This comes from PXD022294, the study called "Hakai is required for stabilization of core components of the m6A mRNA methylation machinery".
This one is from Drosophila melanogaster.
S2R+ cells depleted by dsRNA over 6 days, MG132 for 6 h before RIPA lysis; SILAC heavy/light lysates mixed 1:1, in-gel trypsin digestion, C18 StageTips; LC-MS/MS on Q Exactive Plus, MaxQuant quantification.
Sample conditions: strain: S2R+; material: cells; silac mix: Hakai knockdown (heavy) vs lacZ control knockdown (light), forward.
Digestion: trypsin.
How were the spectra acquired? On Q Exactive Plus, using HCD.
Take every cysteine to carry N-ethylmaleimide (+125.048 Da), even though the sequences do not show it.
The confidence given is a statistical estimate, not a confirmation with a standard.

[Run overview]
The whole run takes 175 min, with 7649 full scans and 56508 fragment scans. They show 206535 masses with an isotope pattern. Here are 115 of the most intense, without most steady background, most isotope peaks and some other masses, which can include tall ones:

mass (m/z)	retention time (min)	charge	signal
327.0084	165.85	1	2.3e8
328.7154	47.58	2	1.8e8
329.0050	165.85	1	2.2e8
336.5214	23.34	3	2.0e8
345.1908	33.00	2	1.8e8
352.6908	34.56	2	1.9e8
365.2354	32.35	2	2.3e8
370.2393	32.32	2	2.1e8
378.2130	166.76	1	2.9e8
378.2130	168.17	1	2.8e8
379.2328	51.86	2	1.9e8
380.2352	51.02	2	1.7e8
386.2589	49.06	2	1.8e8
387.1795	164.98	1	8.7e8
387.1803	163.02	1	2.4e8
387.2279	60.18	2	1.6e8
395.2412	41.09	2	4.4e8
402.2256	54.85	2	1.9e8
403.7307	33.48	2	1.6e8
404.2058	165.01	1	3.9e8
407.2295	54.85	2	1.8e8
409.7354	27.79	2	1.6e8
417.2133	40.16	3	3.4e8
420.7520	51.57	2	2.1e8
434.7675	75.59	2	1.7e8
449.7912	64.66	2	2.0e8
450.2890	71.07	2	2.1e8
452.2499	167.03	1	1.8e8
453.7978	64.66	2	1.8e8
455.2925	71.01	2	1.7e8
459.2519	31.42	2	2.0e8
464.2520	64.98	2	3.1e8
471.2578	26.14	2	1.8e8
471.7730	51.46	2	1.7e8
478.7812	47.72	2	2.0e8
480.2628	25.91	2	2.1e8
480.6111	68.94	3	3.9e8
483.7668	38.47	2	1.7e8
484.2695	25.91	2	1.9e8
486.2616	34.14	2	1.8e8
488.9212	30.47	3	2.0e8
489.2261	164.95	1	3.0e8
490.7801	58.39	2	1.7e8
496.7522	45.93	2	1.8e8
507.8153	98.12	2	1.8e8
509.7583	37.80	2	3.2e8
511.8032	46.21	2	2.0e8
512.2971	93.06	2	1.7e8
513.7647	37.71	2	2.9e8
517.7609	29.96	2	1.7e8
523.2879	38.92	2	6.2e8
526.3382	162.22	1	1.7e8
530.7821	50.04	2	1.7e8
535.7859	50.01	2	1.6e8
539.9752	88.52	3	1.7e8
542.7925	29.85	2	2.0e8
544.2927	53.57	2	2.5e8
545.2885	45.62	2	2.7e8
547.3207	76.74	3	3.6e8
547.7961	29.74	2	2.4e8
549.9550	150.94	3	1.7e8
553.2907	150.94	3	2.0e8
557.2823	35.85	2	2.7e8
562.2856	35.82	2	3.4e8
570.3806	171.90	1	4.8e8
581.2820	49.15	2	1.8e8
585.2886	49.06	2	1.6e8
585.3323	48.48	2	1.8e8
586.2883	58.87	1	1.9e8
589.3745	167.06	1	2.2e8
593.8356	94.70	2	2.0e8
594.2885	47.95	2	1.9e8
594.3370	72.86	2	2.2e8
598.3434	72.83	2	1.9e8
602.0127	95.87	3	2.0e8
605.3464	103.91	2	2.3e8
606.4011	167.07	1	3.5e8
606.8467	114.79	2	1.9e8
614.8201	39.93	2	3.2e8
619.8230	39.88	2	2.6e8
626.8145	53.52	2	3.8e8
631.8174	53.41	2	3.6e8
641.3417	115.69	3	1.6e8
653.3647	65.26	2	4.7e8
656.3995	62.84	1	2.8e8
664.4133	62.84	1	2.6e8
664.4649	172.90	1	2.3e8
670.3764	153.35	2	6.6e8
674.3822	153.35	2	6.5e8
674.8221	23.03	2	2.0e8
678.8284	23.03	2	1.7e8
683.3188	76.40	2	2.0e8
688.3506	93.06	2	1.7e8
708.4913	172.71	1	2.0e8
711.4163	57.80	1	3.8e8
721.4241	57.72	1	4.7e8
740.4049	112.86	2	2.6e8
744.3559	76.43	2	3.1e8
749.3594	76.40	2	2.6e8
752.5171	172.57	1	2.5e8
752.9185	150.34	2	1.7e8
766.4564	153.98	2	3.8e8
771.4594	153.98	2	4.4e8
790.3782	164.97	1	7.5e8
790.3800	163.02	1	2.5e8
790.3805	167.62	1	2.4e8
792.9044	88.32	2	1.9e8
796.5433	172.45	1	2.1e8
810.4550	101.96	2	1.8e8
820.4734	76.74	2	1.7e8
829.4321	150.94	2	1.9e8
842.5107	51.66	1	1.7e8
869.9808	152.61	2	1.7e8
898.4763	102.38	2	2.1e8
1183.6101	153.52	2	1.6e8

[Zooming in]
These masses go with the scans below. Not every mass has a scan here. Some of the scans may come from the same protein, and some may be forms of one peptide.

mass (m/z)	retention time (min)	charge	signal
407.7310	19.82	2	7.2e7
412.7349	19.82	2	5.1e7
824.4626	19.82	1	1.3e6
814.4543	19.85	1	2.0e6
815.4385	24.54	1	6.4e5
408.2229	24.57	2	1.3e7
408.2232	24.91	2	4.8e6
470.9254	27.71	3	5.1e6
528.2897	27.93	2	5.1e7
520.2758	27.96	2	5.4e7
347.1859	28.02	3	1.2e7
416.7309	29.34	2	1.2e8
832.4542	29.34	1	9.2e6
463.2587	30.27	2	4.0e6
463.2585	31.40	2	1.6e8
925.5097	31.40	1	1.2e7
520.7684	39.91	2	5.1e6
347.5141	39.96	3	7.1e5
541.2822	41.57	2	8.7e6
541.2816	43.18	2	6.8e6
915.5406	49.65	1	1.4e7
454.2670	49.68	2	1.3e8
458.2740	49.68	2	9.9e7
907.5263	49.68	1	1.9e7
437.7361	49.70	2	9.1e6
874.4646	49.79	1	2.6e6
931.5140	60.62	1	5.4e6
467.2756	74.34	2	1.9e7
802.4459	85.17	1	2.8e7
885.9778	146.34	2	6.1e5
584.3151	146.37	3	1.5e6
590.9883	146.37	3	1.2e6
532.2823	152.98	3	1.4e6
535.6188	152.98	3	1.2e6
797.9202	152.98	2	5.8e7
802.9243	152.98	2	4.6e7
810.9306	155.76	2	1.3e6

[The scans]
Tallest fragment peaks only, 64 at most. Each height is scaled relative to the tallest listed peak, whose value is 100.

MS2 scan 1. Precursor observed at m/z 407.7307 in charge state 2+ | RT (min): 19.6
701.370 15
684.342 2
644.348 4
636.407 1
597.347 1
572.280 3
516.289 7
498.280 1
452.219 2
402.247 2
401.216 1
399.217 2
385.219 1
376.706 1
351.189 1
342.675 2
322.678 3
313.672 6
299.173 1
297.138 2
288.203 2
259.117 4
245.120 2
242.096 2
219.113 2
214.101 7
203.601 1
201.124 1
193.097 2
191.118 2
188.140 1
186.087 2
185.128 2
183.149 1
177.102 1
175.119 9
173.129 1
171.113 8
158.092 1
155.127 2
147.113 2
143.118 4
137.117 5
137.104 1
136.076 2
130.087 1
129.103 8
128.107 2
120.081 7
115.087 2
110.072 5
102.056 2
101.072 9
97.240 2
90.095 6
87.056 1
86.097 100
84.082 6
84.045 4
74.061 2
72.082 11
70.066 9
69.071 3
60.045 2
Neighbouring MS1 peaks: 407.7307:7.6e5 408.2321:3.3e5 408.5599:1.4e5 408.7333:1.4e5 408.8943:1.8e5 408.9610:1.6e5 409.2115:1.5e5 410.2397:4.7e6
Peptide: IGQNNLR
Match confidence: 99%
Alternatives: n/a
Source protein: transketolase (Tkt, Q9VHN7)
Peak labels:
L/I immonium 86.097
y6 701.370
y1 175.119
Q immonium 101.072
b2 171.113
y4 516.289
Q-NH3 immonium 84.045
y5 644.348
a2 143.118
y5++ 322.678
y3 402.247
GQ internal 186.087
y6-NH3 684.342
y2 288.203
precursor-NH3++ 399.217
y6-NH3++ 342.675
N immonium 87.056
b3 299.173
y6++ 351.189
y4-H2O 498.280
y1-NH3 158.092
y3-NH3 385.219

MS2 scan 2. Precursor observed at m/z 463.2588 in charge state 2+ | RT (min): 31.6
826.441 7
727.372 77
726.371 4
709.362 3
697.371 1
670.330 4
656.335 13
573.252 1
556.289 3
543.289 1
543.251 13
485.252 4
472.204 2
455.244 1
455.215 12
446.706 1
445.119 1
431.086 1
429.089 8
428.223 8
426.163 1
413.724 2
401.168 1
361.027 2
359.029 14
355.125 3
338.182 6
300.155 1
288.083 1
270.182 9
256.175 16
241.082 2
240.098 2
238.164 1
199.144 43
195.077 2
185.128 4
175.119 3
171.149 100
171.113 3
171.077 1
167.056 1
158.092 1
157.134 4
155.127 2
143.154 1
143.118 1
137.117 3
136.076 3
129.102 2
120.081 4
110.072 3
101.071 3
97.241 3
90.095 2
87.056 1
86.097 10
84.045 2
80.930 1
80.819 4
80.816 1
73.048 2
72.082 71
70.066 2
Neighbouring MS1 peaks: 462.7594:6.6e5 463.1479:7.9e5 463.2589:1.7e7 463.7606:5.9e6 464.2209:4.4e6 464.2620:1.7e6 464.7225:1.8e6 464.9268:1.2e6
Peptide: VVALDGDTK[Label:13C(6)15N(2)]
Match confidence: 99%
Alternatives: n/a
Source protein: transketolase (Tkt, Q9VHN7)
Peak labels:
a2 171.149
y7 727.372
V immonium 72.082
b2 199.144
y2 256.175
y6 656.335
y5 543.251
L/I immonium 86.097
b3 270.182
y4 428.223
y8 826.441
AL internal 185.128
AL-CO internal 157.134
y1-H2O 137.117
VA internal 171.113
y7-H2O 709.362
y1 155.127
y8++ 413.724
DGD internal 288.083
y2-H2O 238.164
LDGD internal 401.168
VA-CO internal 143.118
ALD internal 300.155

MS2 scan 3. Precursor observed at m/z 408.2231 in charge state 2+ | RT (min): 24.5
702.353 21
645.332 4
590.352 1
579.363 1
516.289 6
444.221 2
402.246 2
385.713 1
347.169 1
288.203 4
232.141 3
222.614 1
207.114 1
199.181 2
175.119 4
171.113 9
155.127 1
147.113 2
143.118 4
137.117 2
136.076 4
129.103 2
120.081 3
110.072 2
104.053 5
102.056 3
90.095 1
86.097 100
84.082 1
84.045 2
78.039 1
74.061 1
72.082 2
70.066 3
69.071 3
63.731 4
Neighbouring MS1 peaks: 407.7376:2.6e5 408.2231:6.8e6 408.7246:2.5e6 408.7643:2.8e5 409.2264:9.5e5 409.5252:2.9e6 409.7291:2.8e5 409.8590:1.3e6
Relative to scan 1, the neutral mass is about 0.98 Da heavier. The peaks in common include scan 1's b2, y1, y2, y3 and y4. Moved by the same mass: scan 1's y5 to 645.332, y6 to 702.353.
Peptide: IGQ[Deamidated]NNLR
Match confidence: 99%
Alternatives: n/a
Source protein: transketolase (Tkt, Q9VHN7)
Peak labels:
L/I immonium 86.097
y6 702.353
b2 171.113
y4 516.289
y5 645.332
y1 175.119
a2 143.118
y2 288.203
y3 402.246

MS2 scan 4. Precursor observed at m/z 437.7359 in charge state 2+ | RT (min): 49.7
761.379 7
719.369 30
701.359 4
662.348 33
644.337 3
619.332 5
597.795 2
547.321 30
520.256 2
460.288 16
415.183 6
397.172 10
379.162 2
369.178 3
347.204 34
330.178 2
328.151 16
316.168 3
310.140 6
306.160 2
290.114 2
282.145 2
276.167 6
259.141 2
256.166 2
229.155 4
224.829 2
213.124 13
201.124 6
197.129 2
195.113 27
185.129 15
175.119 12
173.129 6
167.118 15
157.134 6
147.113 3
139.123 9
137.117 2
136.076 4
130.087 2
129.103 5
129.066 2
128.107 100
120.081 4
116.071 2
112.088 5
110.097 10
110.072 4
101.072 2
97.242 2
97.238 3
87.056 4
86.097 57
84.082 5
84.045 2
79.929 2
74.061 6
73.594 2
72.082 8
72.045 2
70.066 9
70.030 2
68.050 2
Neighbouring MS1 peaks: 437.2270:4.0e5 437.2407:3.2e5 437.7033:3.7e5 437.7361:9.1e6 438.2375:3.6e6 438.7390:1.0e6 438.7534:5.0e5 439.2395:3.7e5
Peptide: [Acetyl]-LGDSIATR
Match confidence: 85%
Alternatives: something unlisted (15%)
Source protein: transketolase (Tkt, Q9VHN7)
Peak labels:
a1 128.107
L/I immonium 86.097
y3 347.204
y6 662.348
y7 719.369
y5 547.321
b2-H2O 195.113
y4 460.288
b3 328.151
a2 185.129
b2 213.124
y1 175.119
b4-H2O 397.172
b4 415.183
SI internal 201.124
y2 276.167
b3-H2O 310.140
T immonium 74.061
SI-CO internal 173.129
R-NH3 immonium 112.088
y7-H2O 701.359
y6-H2O 644.337
y3-NH3 330.178
y2-NH3 259.141

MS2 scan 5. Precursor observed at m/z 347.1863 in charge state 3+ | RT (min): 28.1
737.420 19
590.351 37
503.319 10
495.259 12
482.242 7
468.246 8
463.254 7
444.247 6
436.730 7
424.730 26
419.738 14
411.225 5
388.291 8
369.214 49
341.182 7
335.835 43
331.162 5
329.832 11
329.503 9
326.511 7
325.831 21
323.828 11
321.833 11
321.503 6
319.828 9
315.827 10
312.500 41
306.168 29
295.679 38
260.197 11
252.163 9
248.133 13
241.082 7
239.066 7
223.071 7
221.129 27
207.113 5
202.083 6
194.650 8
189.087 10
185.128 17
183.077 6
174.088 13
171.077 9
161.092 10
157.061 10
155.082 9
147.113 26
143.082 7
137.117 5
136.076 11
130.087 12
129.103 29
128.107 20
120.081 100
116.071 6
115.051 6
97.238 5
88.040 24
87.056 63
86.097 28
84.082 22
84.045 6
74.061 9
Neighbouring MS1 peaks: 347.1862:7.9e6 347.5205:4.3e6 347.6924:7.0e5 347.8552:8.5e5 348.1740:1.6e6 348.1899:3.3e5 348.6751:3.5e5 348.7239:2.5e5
Peptide: NSTFSDKLK
Match confidence: 99%
Alternatives: n/a
Source protein: transketolase (Tkt, Q9VHN7)
Peak labels:
F immonium 120.081
a1 87.056
y6++ 369.214
y5++ 295.679
y5 590.351
y1-H2O 129.103
L/I immonium 86.097
y1 147.113
D immonium 88.040
K-NH3 immonium 84.082
y6 737.420
y7++ 419.738
a2 174.088
y1-NH3 130.087
y2 260.197
ST-CO internal 161.092
y4 503.319
ST internal 189.087
y1++ 74.061
y4++ 252.163
ST-H2O internal 171.077
y3++ 194.650
y3 388.291
precursor-H2O+++ 341.182
y8++ 463.254
b2 202.083
SDKL internal 444.247
y7-NH3++ 411.225
SDK internal 331.162

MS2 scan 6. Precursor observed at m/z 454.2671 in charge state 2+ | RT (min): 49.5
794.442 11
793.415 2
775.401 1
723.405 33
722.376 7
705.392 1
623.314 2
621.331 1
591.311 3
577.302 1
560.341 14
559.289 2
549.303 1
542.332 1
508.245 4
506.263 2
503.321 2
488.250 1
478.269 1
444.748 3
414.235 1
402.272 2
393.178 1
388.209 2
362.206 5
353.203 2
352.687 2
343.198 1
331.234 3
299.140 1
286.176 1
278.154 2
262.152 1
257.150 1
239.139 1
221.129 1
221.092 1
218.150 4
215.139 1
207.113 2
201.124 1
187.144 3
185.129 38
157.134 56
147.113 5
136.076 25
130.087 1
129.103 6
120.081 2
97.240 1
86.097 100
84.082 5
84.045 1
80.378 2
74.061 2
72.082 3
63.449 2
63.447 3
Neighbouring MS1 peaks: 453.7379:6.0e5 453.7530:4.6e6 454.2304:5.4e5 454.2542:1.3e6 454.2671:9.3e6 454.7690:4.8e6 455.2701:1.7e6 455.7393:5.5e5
Peptide: LAYGTALAK
Match confidence: 99%
Alternatives: n/a
Source protein: transketolase (Tkt, Q9VHN7)
Peak labels:
L/I immonium 86.097
a2 157.134
b2 185.129
y7 723.405
Y immonium 136.076
y6 560.341
y8 794.442
y1-H2O 129.103
y7++ 362.206
y1 147.113
K-NH3 immonium 84.082
y2 218.150
y3 331.234
y5 503.321
y4 402.272
b6-H2O 559.289
y7-H2O++ 353.203
T immonium 74.061
b5 506.263
AYGT internal 393.178
a5 478.269
YG internal 221.092
b6 577.302
y1-NH3 130.087
b5-H2O 488.250
y6-H2O 542.332
y2-NH3 201.124
y7-H2O 705.392
a6 549.303
GTAL internal 343.198
Apparently also in the isolation window: LATITEMK/2 at m/z 453.75, with y2 278.154, b3 286.176, y4 508.245, y5 621.331, y6 722.376, y7 793.415

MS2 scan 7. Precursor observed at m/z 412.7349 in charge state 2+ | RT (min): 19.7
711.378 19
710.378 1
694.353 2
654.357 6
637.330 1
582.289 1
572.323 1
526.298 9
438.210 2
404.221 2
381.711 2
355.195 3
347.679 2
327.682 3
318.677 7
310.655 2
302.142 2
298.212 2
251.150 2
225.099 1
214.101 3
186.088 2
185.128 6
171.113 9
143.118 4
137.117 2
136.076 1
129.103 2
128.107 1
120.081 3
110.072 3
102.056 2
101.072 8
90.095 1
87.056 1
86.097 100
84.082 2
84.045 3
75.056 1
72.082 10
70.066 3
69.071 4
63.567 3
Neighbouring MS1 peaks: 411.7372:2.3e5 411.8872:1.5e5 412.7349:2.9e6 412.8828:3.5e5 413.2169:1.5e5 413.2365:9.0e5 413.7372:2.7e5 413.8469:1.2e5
Compared with scan 1, this peptide measures about 10.01 Da heavier. The peaks in common include scan 1's b2. Shifted by that mass, divided by the ion's charge: that scan's y1 to 185.128, y2 to 298.212, y4 to 526.298, y5 to 654.357, y5++ to 327.682.
Peptide: IGQNNLR[Label:13C(6)15N(4)]
Match confidence: 99%
Alternatives: n/a
Source protein: transketolase (Tkt, Q9VHN7)
Peak labels:
L/I immonium 86.097
y6 711.378
y4 526.298
b2 171.113
Q immonium 101.072
y1 185.128
y5 654.357
a2 143.118
y5++ 327.682
Q-NH3 immonium 84.045
y6-NH3 694.353
y6-NH3++ 347.679
GQ internal 186.088
y2 298.212
precursor-NH3++ 404.221
y5-NH3 637.330
N immonium 87.056

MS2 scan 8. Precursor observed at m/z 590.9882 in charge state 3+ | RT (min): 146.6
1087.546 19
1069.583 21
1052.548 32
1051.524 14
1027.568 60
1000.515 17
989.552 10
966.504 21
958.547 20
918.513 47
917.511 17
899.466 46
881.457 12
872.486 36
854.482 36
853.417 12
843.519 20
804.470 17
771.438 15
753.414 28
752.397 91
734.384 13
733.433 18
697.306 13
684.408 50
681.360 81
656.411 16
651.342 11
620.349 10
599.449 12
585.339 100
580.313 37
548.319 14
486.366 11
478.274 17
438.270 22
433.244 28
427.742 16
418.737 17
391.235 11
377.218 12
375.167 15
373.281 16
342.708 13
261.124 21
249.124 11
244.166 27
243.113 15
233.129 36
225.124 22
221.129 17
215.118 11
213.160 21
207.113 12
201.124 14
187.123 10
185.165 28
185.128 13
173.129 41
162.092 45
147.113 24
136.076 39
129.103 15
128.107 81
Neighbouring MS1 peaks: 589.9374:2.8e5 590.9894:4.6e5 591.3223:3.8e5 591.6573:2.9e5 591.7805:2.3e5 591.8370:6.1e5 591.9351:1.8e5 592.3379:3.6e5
Peptide: R[Label:13C(6)15N(4)]TVAFVSTFATFFTR[Label:13C(6)15N(4)]
Match confidence: 99%
Alternatives: n/a
Source protein: transketolase (Tkt, Q9VHN7)
Peak labels:
b5 585.339
y6 752.397
y5 681.360
b6 684.408
y7 899.466
TV-CO internal 173.129
y4 580.313
b8-H2O 854.482
b8 872.486
y3 433.244
b4 438.270
y9 1087.546
TF-CO internal 221.129
y8 1000.515
a6 656.411
b8-H2O++ 427.742
b7 771.438
TV internal 201.124
y6-H2O 734.384
y1 185.128
b6++ 342.708
y7-H2O 881.457
b7-H2O++ 377.218
TF internal 249.124

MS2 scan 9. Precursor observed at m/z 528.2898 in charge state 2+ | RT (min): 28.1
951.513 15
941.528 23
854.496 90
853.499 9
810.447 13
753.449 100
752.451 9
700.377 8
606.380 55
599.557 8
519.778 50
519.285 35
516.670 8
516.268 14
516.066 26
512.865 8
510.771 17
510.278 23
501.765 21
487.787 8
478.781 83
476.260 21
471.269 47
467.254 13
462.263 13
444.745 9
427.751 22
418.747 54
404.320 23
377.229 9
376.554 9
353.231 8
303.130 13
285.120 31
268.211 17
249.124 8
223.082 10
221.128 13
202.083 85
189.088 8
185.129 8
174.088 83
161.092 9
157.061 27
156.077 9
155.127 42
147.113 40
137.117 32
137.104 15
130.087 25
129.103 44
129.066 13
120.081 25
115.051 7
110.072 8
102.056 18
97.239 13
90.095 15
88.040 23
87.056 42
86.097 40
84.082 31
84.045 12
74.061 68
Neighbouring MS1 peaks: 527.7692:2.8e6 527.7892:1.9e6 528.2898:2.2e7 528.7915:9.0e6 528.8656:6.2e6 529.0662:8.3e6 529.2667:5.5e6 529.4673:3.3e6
Against scan 5, the neutral mass is about 16.03 Da heavier. Shared peaks include scan 5's b2. Shifted by that mass, divided by the ion's charge: scan 5's y3 to 404.320, y5 to 606.380, y6 to 753.449, y6++ to 377.229, y7++ to 427.751.
Peptide: NSTFSDK[Label:13C(6)15N(2)]LK[Label:13C(6)15N(2)]
Match confidence: 99%
Alternatives: n/a
Source protein: transketolase (Tkt, Q9VHN7)
Peak labels:
y6 753.449
y7 854.496
b2 202.083
a2 174.088
T immonium 74.061
y5 606.380
y7-H2O++ 418.747
precursor-NH3++ 519.778
y8++ 471.269
a1 87.056
y1 155.127
L/I immonium 86.097
precursor-H2O++ 519.285
y1-H2O 137.117
b3-H2O 285.120
F immonium 120.081
y8 941.528
D immonium 88.040
y3 404.320
y7++ 427.751
y2 268.211
TF-CO internal 221.128
b3 303.130
y8-H2O++ 462.263
ST-CO internal 161.092
y6++ 377.229
ST internal 189.088
TF internal 249.124

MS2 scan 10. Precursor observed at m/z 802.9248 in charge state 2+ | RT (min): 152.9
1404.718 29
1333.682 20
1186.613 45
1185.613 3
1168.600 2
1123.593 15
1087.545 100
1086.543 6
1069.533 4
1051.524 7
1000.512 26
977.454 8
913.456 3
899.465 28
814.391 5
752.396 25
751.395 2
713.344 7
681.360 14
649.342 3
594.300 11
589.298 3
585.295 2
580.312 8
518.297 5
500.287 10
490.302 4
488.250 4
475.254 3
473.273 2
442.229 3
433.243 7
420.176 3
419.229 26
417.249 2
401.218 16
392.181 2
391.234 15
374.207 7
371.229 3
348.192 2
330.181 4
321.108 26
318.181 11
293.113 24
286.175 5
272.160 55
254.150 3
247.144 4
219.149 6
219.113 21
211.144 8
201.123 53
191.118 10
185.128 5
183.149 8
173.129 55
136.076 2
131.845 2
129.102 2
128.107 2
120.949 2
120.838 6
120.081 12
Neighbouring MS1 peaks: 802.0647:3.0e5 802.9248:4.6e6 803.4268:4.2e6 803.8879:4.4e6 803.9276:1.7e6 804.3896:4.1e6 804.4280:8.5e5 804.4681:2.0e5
Relative to scan 8, this peptide measures about 166.11 Da lighter. Recurring here: scan 8's y1, y3, y4, y5, y6, y7, y8 and y9. Moved by the same mass: that scan's b4 to 272.160 (b3 here), b5 to 419.229 (b4 here), b6 to 518.297 (b5 here).
Peptide: TVAFVSTFATFFTR[Label:13C(6)15N(4)]
Match confidence: 99%
Alternatives: n/a
Source protein: transketolase (Tkt, Q9VHN7)
Peak labels:
y9 1087.545
b3 272.160
a2 173.129
b2 201.123
y10 1186.613
y12 1404.718
y7 899.465
y8 1000.512
b4 419.229
y6 752.396
AF internal 219.113
y11 1333.682
b4-H2O 401.218
a4 391.234
y5 681.360
F immonium 120.081
VAF internal 318.181
b5-H2O 500.287
AF-CO internal 191.118
y4 580.312
y3 433.243
FV-CO internal 219.149
y1 185.128
b5 518.297
y2 286.175
a5 490.302
y9-H2O 1069.533
FV internal 247.144
b3-H2O 254.150
VAFV internal 417.249
y10-NH3++ 585.295
y10-H2O 1168.600

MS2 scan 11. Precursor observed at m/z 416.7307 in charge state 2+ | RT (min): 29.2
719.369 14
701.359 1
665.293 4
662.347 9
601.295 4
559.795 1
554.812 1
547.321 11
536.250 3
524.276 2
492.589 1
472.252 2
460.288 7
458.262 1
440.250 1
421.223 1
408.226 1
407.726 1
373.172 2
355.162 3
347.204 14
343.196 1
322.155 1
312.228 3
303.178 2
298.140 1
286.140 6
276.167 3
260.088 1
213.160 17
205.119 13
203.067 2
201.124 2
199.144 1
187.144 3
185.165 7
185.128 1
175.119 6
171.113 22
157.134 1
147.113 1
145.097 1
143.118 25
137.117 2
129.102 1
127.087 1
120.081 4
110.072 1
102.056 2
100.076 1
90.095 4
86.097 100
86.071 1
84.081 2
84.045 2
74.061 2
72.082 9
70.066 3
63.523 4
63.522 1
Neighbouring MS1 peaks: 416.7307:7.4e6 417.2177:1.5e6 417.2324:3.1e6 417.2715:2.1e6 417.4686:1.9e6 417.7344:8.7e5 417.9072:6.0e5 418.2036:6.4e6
Compared with scan 4, this peptide measures about 42.01 Da lighter. Recurring here: scan 4's y1, y2, y3, y4, y5, y6 and y7. Moved by the same mass: scan 4's b2 to 171.113, b3 to 286.140, b4 to 373.172.
Peptide: LGDSIATR
Match confidence: 99%
Alternatives: n/a
Source protein: transketolase (Tkt, Q9VHN7)
Peak labels:
L/I immonium 86.097
a2 143.118
b2 171.113
y7 719.369
y3 347.204
y5 547.321
y6 662.347
y4 460.288
y1 175.119
b3 286.140
y2 276.167
b4-H2O 355.162
SI internal 201.124
b4 373.172
T immonium 74.061
DS internal 203.067
y7-H2O 701.359
precursor-H2O++ 13C 408.226
GDS internal 260.088
precursor-H2O++ 407.726
IA-CO internal 157.134
IA internal 185.128

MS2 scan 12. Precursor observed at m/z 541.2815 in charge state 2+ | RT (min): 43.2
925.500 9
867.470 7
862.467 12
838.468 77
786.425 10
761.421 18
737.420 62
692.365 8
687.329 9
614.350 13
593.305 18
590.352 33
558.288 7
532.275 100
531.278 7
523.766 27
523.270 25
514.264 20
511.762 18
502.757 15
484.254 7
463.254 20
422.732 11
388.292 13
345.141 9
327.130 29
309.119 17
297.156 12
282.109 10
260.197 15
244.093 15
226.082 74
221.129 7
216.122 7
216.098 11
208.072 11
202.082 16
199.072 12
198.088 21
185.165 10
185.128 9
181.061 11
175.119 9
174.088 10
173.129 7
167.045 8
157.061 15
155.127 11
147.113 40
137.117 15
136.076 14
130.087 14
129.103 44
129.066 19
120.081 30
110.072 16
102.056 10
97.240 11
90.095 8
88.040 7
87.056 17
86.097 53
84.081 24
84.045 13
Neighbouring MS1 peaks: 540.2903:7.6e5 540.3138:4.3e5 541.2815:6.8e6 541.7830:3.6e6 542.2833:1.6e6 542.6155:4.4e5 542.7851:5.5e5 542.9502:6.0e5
Compared with scan 5, the neutral mass is about 42.01 Da heavier. Recurring here: that scan's y1, y2, y3, y5, y6 and y8++. Moved by the same mass: scan 5's b2 to 244.093.
Peptide: [Acetyl]-NSTFSDKLK
Match confidence: 90%
Alternatives: n/a
Source protein: transketolase (Tkt, Q9VHN7)
Peak labels:
precursor-H2O++ 532.275
y7 838.468
b2-H2O 226.082
y6 737.420
L/I immonium 86.097
y1-H2O 129.103
y1 147.113
y5 590.352
F immonium 120.081
b3-H2O 327.130
K-NH3 immonium 84.081
y8++ 463.254
a1 129.066
N immonium 87.056
b1 157.061
b2 244.093
y2 260.197
y1-NH3 130.087
y3 388.292
a2 216.098
y8 925.500
b3 345.141
D immonium 88.040

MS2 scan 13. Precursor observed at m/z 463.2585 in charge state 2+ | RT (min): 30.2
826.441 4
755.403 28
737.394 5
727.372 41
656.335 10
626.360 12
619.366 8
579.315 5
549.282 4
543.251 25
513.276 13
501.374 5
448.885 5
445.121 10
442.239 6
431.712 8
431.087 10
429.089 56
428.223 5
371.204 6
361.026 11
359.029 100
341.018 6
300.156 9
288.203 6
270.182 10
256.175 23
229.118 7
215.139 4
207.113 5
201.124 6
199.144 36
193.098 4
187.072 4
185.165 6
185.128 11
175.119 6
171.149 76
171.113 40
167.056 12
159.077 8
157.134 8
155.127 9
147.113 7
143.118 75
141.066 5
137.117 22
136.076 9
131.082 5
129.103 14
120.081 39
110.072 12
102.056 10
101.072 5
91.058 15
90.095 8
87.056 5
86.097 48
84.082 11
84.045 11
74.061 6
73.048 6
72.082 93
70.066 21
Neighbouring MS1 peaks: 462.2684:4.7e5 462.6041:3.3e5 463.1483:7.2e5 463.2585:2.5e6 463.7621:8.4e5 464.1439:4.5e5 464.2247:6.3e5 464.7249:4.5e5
The same precursor as scan 2. The peaks in common include that scan's b3, y1, y2, y4, y5, y6, y7 and y8.
Peptide: VVALDGDTK[Label:13C(6)15N(2)]
Match confidence: 99%
Alternatives: n/a
Source protein: transketolase (Tkt, Q9VHN7)
Peak labels:
V immonium 72.082
a2 171.149
L/I immonium 86.097
y7 727.372
b2 199.144
y5 543.251
y2 256.175
y1-H2O 137.117
y6 656.335
b3 270.182
ALD internal 300.156
y1 155.127
y3 371.204
T immonium 74.061
y4 428.223
y8 826.441

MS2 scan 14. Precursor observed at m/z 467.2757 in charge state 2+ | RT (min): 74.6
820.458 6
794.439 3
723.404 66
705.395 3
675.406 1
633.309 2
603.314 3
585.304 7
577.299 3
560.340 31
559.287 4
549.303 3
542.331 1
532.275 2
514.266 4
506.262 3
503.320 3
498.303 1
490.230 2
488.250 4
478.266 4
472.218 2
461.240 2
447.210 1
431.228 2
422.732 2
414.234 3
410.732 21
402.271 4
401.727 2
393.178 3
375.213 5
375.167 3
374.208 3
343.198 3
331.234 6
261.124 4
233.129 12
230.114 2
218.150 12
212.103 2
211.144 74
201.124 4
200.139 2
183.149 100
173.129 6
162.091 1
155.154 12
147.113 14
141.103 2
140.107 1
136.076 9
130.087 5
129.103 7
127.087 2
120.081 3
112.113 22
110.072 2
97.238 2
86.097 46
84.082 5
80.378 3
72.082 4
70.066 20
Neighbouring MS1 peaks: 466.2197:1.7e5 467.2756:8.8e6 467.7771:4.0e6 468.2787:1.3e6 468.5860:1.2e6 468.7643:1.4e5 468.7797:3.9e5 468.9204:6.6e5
Against scan 6, the neutral mass is about 26.02 Da heavier. Shared peaks include scan 6's y1, y2, y3, y4, y5, y6, y7 and y8. Moved by the same mass: scan 6's b2 to 211.144, b5 to 532.275, b6 to 603.314.
Peptide: [Delta:H(2)C(2)]-LAYGTALAK
Match confidence: 80%
Alternatives: something unlisted (20%)
Source protein: transketolase (Tkt, Q9VHN7), if the peptide is right
Peak labels:
a2 183.149
b2 211.144
y7 723.404
L/I immonium 86.097
y6 560.340
a1 112.113
y1 147.113
y2 218.150
Y immonium 136.076
y1-H2O 129.103
b6-H2O 585.304
y3 331.234
y1-NH3 130.087
K-NH3 immonium 84.082
b5-H2O 514.266
y2-NH3 201.124
y4 402.271
b3 374.208
y8 794.439
b6 603.314
y5 503.320
y7-H2O 705.395
GTAL internal 343.198
AYGT internal 393.178
b5 532.275
b4 431.228
y2-H2O 200.139
GTA internal 230.114
GTA-H2O internal 212.103
y6-H2O 542.331
b1 140.107

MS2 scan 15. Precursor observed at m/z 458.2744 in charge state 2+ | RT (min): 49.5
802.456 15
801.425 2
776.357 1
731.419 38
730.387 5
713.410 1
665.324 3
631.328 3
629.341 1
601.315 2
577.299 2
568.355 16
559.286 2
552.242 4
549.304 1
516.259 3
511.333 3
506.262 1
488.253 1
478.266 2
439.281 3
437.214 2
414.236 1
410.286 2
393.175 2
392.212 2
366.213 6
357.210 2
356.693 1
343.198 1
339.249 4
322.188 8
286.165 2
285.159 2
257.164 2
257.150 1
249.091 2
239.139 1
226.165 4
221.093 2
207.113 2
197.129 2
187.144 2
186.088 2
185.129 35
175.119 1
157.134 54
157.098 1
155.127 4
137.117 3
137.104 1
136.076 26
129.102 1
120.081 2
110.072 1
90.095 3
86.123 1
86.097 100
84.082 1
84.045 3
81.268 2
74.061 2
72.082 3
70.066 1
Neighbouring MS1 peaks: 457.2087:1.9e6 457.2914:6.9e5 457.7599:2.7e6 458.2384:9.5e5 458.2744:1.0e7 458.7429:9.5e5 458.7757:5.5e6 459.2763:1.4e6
Compared with scan 6, the neutral mass is about 8.01 Da heavier. The peaks in common include scan 6's b2, b5 and b6. Moved by the same mass: that scan's y1 to 155.127, y2 to 226.165, y3 to 339.249, y4 to 410.286, y5 to 511.333.
Peptide: LAYGTALAK[Label:13C(6)15N(2)]
Match confidence: 99%
Alternatives: n/a
Source protein: transketolase (Tkt, Q9VHN7)
Peak labels:
L/I immonium 86.097
a2 157.134
y7 731.419
b2 185.129
Y immonium 136.076
y6 568.355
y8 802.456
y7++ 366.213
y1 155.127
y2 226.165
y3 339.249
y5 511.333
y1-H2O 137.117
y7-H2O++ 357.210
b6-H2O 559.286
y4 410.286
YG internal 221.093
T immonium 74.061
a5 478.266
b6 577.299
AYGT internal 393.175
b5 506.262
GTAL internal 343.198
y7-H2O 713.410
a6 549.304
b5-H2O 488.253

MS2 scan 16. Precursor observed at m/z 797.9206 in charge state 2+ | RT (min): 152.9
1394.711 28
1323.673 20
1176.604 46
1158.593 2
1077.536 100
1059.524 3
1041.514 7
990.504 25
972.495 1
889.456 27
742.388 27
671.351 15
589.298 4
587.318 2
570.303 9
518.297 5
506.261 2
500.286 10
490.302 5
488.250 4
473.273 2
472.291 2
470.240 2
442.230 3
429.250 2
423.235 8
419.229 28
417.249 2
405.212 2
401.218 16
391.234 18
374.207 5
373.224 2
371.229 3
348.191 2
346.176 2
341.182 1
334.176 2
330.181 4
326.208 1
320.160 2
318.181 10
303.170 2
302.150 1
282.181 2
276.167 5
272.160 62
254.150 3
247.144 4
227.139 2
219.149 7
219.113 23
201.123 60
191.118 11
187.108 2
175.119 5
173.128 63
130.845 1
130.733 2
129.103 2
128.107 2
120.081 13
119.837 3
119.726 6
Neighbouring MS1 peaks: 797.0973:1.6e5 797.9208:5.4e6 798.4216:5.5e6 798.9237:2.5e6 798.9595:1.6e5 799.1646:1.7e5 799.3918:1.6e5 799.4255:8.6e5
Compared with scan 10, the neutral mass is about 10.01 Da lighter. Shared peaks include scan 10's b2, b3, b4 and b5. Moved by the same mass: that scan's y1 to 175.119, y2 to 276.167, y3 to 423.235, y4 to 570.303, y5 to 671.351.
Peptide: TVAFVSTFATFFTR
Match confidence: 99%
Alternatives: n/a
Source protein: transketolase (Tkt, Q9VHN7)
Peak labels:
y9 1077.536
a2 173.128
b3 272.160
b2 201.123
y10 1176.604
b4 419.229
y12 1394.711
y6 742.388
y7 889.456
y8 990.504
AF internal 219.113
y11 1323.673
a4 391.234
b4-H2O 401.218
y5 671.351
F immonium 120.081
AF-CO internal 191.118
VAF internal 318.181
b5-H2O 500.286
y4 570.303
y3 423.235
FV-CO internal 219.149
b5 518.297
y1 175.119
a5 490.302
y2 276.167
FV internal 247.144
b3-H2O 254.150
y9-H2O 1059.524
AFVS internal 405.212
y10-H2O 1158.593
VAFV internal 417.249
b6-H2O 587.318
VS internal 187.108
FVS internal 334.176
TFA internal 320.160
TFA-H2O internal 302.150
y8-H2O 972.495

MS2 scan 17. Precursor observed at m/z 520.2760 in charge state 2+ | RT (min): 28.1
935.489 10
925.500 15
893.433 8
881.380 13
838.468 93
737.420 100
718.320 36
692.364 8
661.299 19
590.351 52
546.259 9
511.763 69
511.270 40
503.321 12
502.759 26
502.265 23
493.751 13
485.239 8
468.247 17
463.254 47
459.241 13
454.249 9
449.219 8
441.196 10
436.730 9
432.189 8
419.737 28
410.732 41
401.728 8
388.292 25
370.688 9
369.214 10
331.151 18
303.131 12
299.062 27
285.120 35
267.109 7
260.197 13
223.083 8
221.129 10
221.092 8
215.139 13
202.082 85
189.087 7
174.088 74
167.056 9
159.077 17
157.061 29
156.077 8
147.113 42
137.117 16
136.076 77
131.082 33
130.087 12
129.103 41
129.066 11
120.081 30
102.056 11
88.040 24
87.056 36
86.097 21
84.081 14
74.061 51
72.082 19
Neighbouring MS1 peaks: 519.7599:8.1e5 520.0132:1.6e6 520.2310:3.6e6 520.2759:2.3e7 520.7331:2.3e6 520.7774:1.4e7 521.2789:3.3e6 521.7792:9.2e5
The same neutral mass as scan 5, at another charge and at about the same time. Shared peaks include scan 5's y2, y3, y4, y5, y6, y6++, y7++ and y8++.
Peptide: NSTFSDKLK
Match confidence: 99%
Alternatives: n/a
Source protein: transketolase (Tkt, Q9VHN7)
Peak labels:
y6 737.420
y7 838.468
b2 202.082
a2 174.088
precursor-NH3++ 511.763
y5 590.351
T immonium 74.061
y8++ 463.254
y1 147.113
y7-H2O++ 410.732
y1-H2O 129.103
precursor-H2O++ 511.270
a1 87.056
b3-H2O 285.120
F immonium 120.081
y7++ 419.737
y3 388.292
D immonium 88.040
L/I immonium 86.097
y8 925.500
K-NH3 immonium 84.081
y2 260.197
b3 303.131
y1-NH3 130.087
y4 503.321
y6++ 369.214
y8-H2O++ 454.249
b8 893.433
b4-H2O 432.189
ST internal 189.087

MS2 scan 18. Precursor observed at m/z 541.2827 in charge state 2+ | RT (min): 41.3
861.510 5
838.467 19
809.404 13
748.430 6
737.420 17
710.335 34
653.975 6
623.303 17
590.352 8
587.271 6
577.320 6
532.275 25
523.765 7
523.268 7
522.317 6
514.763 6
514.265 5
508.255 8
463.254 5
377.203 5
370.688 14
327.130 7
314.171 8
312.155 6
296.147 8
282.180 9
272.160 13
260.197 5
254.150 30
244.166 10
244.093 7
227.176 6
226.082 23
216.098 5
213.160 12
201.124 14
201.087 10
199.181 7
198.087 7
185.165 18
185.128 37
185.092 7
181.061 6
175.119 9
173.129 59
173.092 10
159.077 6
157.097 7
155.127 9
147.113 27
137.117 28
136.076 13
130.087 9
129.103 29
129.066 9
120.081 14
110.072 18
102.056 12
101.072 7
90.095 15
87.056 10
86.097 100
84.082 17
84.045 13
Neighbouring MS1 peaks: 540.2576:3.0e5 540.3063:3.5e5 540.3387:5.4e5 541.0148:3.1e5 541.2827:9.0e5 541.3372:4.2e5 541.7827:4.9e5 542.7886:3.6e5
Same precursor as scan 12, but 2 min earlier. Recurring here: that scan's b2, y1, y2, y5, y6, y7 and y8++.
Peptide: [Acetyl]-NSTFSDKLK
Match confidence: 85%
Alternatives: something unlisted (15%)
Source protein: transketolase (Tkt, Q9VHN7)
Peak labels:
L/I immonium 86.097
y1-H2O 129.103
y1 147.113
precursor-H2O++ 532.275
b2-H2O 226.082
y7 838.467
y6 737.420
K-NH3 immonium 84.082
F immonium 120.081
N immonium 87.056
y1-NH3 130.087
a1 129.066
y5 590.352
b3-H2O 327.130
b2 244.093
y8++ 463.254
a2 216.098
y2 260.197

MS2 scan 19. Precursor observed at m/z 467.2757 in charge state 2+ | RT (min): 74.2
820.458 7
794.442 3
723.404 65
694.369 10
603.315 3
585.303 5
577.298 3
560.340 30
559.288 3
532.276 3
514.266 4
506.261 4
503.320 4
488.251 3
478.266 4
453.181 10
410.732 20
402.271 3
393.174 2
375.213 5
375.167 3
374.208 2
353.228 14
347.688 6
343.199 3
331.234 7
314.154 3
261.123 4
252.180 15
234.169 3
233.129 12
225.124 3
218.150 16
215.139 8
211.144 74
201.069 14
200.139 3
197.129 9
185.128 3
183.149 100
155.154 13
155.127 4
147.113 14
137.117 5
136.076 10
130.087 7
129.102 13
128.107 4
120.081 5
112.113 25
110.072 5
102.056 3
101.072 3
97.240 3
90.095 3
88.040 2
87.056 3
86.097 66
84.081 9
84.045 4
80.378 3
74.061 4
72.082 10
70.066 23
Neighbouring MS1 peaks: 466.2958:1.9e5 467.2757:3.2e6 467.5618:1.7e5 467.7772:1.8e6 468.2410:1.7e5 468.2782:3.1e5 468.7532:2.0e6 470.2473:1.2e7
Relative to scan 6, this peptide measures about 26.02 Da heavier. Recurring here: scan 6's y1, y2, y3, y4, y5, y6, y7 and y8. Shifted by that mass: that scan's b2 to 211.144, b5 to 532.276, b6 to 603.315.
Peptide: [Delta:H(2)C(2)]-LAYGTALAK
Match confidence: 80%
Alternatives: something unlisted (20%)
Source protein: transketolase (Tkt, Q9VHN7), if the peptide is right
Peak labels:
a2 183.149
b2 211.144
L/I immonium 86.097
y7 723.404
y6 560.340
a1 112.113
y2 218.150
y1 147.113
y1-H2O 129.102
Y immonium 136.076
K-NH3 immonium 84.081
y1-NH3 130.087
y3 331.234
b6-H2O 585.303
y5 503.320
b5-H2O 514.266
T immonium 74.061
y4 402.271
b5 532.276
GTAL internal 343.199
b6 603.315
AL internal 185.128
y8 794.442
y2-H2O 200.139
b3 374.208
AYGT internal 393.174

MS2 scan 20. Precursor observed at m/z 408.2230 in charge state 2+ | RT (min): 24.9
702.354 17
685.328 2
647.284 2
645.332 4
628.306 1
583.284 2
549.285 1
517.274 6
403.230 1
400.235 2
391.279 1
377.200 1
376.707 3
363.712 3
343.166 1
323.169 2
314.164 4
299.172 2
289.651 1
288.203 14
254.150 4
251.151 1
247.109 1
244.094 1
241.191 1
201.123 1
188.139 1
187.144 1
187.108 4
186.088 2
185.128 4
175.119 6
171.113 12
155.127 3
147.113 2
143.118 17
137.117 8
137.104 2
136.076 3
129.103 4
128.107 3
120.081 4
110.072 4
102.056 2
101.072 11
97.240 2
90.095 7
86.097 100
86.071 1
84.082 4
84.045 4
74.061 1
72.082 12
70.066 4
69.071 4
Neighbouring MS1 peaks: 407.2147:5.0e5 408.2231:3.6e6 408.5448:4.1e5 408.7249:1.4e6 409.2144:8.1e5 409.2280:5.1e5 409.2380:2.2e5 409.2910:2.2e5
Same precursor as scan 3 and at about the same time. A modification may sit on another residue here, which would move the fragments between the two sites. Shared peaks include scan 3's b2, y1, y2, y5 and y6.
Peptide: IGQNN[Deamidated]LR
Match confidence: 98%
Alternatives: n/a
Source protein: transketolase (Tkt, Q9VHN7)
Peak labels:
L/I immonium 86.097
a2 143.118
y6 702.354
y2 288.203
b2 171.113
Q immonium 101.072
y1 175.119
y4 517.274
y5 645.332
Q-NH3 immonium 84.045
b3 299.172
GQ internal 186.088
y6-NH3 685.328
y5++ 323.169
y3 403.230
y6-NH3++ 343.166
y5-NH3 628.306

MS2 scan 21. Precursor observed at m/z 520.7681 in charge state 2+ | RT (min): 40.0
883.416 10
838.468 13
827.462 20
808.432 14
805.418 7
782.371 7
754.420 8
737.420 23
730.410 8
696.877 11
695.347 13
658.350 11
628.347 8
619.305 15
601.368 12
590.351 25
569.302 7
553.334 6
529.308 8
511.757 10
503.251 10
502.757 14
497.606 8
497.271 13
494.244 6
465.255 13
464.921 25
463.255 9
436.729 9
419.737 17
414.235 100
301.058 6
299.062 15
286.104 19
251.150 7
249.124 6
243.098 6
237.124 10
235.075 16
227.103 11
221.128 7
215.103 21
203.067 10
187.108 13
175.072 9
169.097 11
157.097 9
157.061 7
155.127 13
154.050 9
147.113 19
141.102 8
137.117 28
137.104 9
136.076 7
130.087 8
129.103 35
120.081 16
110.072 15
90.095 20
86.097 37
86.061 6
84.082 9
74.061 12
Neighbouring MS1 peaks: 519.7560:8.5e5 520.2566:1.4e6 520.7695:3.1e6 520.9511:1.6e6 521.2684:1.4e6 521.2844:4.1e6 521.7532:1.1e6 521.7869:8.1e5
Compared with scan 17, this peptide measures about 0.98 Da heavier. Shared peaks include that scan's y1, y5, y6, y7, y7++ and y8++. Moved by the same mass: scan 17's b2 to 203.067.
Peptide: N[Deamidated]STFSDKLK
Match confidence: 99%
Alternatives: n/a
Source protein: transketolase (Tkt, Q9VHN7)
Peak labels:
L/I immonium 86.097
y1-H2O 129.103
y5 590.351
y6 737.420
y1 147.113
b3-H2O 286.104
y7++ 419.737
F immonium 120.081
y7 838.468
T immonium 74.061
b2 203.067
precursor-H2O++ 511.757
y8++ 463.255
K-NH3 immonium 84.082
a2 175.072
y1-NH3 130.087

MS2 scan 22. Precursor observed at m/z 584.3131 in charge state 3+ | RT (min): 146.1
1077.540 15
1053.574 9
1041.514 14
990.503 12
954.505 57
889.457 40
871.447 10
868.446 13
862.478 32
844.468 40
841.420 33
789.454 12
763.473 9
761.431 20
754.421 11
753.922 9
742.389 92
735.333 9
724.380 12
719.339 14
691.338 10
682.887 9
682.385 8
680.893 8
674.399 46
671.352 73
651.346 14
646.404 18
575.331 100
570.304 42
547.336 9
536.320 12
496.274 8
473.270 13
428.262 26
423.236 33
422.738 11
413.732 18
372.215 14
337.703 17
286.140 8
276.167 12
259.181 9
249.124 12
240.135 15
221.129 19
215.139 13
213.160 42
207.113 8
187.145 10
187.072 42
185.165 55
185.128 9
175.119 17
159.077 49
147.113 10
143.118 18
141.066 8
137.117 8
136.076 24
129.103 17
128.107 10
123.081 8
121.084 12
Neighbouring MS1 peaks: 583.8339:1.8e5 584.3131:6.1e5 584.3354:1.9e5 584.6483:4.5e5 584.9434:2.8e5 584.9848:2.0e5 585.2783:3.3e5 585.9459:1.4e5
Relative to scan 16, the neutral mass is about 156.09 Da heavier. Shared peaks include scan 16's y2, y3, y4, y5, y6, y7, y8 and y9. Moved by the same mass: that scan's b3 to 428.262 (b4 here), b4 to 575.331 (b5 here), b5 to 674.399 (b6 here).
Peptide: RTVAFVSTFATFFTR
Match confidence: 99%
Alternatives: n/a
Source protein: transketolase (Tkt, Q9VHN7)
Peak labels:
b5 575.331
y6 742.389
y5 671.352
b6 674.399
y4 570.304
y7 889.457
b8-H2O 844.468
y3 423.236
b8 862.478
b4 428.262
b7 761.431
TF-CO internal 221.129
a6 646.404
b6++ 337.703
y1 175.119
y9 1077.540
b7-H2O++ 372.215
y2 276.167
y6-H2O 724.380
y8 990.503
TF internal 249.124
b8-H2O++ 422.738
y7-H2O 871.447
a5 547.336
b9-H2O++ 496.274

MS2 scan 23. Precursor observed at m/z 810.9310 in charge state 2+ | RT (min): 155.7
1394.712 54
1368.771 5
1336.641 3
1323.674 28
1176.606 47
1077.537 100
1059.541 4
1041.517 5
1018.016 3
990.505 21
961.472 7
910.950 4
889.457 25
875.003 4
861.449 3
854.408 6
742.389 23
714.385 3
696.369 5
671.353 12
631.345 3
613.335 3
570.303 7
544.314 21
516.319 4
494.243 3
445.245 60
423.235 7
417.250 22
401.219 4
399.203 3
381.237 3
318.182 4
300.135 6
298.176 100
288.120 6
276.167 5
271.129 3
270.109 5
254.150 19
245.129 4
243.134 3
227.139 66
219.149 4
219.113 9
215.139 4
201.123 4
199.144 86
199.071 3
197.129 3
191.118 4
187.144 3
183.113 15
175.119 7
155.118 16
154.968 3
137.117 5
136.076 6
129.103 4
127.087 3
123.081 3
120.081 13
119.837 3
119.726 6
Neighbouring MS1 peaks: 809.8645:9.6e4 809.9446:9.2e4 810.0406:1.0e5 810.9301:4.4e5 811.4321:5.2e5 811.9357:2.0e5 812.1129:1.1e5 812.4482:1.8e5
Against scan 16, the neutral mass is about 26.02 Da heavier. The peaks in common include scan 16's y5, y6, y7, y8, y9, y10, y11 and y12. Shifted by that mass: scan 16's b2 to 227.139, b3 to 298.176, b4 to 445.245, b5 to 544.314.
Peptide: [Delta:H(2)C(2)]-TVAFVSTFATFFTR
Match confidence: 85%
Alternatives: something unlisted (15%)
Source protein: transketolase (Tkt, Q9VHN7)
Peak labels:
b3 298.176
y9 1077.537
a2 199.144
b2 227.139
b4 445.245
y12 1394.712
y10 1176.606
y11 1323.674
y7 889.457
y6 742.389
a4 417.250
y8 990.505
b5 544.314
F immonium 120.081
y5 671.353
AF internal 219.113
y1 175.119
y4 570.303
y3 423.235
y2 276.167
a5 516.319
AF-CO internal 191.118
VAF internal 318.182
b6-H2O 613.335
b8-H2O 861.449
b6 631.345
b7-H2O 714.385

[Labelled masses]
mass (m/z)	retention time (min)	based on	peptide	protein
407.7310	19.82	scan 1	IGQNNLR	Tkt
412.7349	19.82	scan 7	IGQNNLR[Label:13C(6)15N(4)]	Tkt
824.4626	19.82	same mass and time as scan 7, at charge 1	IGQNNLR[Label:13C(6)15N(4)]	Tkt
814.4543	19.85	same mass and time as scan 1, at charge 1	IGQNNLR	Tkt
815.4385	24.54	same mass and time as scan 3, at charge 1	IGQ[Deamidated]NNLR	Tkt
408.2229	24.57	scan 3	IGQ[Deamidated]NNLR	Tkt
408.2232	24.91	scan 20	IGQNN[Deamidated]LR	Tkt
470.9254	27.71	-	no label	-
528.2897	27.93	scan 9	NSTFSDK[Label:13C(6)15N(2)]LK[Label:13C(6)15N(2)]	Tkt
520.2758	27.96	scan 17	NSTFSDKLK	Tkt
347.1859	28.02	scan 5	NSTFSDKLK	Tkt
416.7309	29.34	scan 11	LGDSIATR	Tkt
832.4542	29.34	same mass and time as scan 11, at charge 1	LGDSIATR	Tkt
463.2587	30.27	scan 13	VVALDGDTK[Label:13C(6)15N(2)]	Tkt
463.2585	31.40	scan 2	VVALDGDTK[Label:13C(6)15N(2)]	Tkt
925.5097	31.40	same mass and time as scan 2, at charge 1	VVALDGDTK[Label:13C(6)15N(2)]	Tkt
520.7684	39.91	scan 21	N[Deamidated]STFSDKLK	Tkt
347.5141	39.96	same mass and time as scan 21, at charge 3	N[Deamidated]STFSDKLK	Tkt
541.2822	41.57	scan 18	[Acetyl]-NSTFSDKLK	Tkt
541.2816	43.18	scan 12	[Acetyl]-NSTFSDKLK	Tkt
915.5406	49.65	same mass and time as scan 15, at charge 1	LAYGTALAK[Label:13C(6)15N(2)]	Tkt
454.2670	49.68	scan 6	LAYGTALAK	Tkt
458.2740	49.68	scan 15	LAYGTALAK[Label:13C(6)15N(2)]	Tkt
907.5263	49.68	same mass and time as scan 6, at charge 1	LAYGTALAK	Tkt
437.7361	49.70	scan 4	[Acetyl]-LGDSIATR	Tkt
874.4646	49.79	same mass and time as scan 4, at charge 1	[Acetyl]-LGDSIATR	Tkt
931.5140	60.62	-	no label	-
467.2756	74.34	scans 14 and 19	[Delta:H(2)C(2)]-LAYGTALAK (uncertain)	Tkt, if the peptide is right
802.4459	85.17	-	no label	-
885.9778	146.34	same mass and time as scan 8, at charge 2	R[Label:13C(6)15N(4)]TVAFVSTFATFFTR[Label:13C(6)15N(4)]	Tkt
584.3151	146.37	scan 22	RTVAFVSTFATFFTR	Tkt
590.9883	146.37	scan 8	R[Label:13C(6)15N(4)]TVAFVSTFATFFTR[Label:13C(6)15N(4)]	Tkt
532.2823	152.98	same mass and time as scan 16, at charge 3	TVAFVSTFATFFTR	Tkt
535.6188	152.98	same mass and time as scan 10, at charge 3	TVAFVSTFATFFTR[Label:13C(6)15N(4)]	Tkt
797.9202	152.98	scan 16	TVAFVSTFATFFTR	Tkt
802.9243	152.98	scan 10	TVAFVSTFATFFTR[Label:13C(6)15N(4)]	Tkt
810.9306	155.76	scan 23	[Delta:H(2)C(2)]-TVAFVSTFATFFTR	Tkt

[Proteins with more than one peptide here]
- Scans 1, 2, 3, 4, 5, 6, 7, 8, 9, 10, 11, 12, 13, 15, 16, 17, 18, 20, 21, 22 and 23: 7 peptides of transketolase (Tkt, Q9VHN7). These scans cover residues 315-356 and 385-399 of its 626 residues. Scans 14 and 19 may belong here too.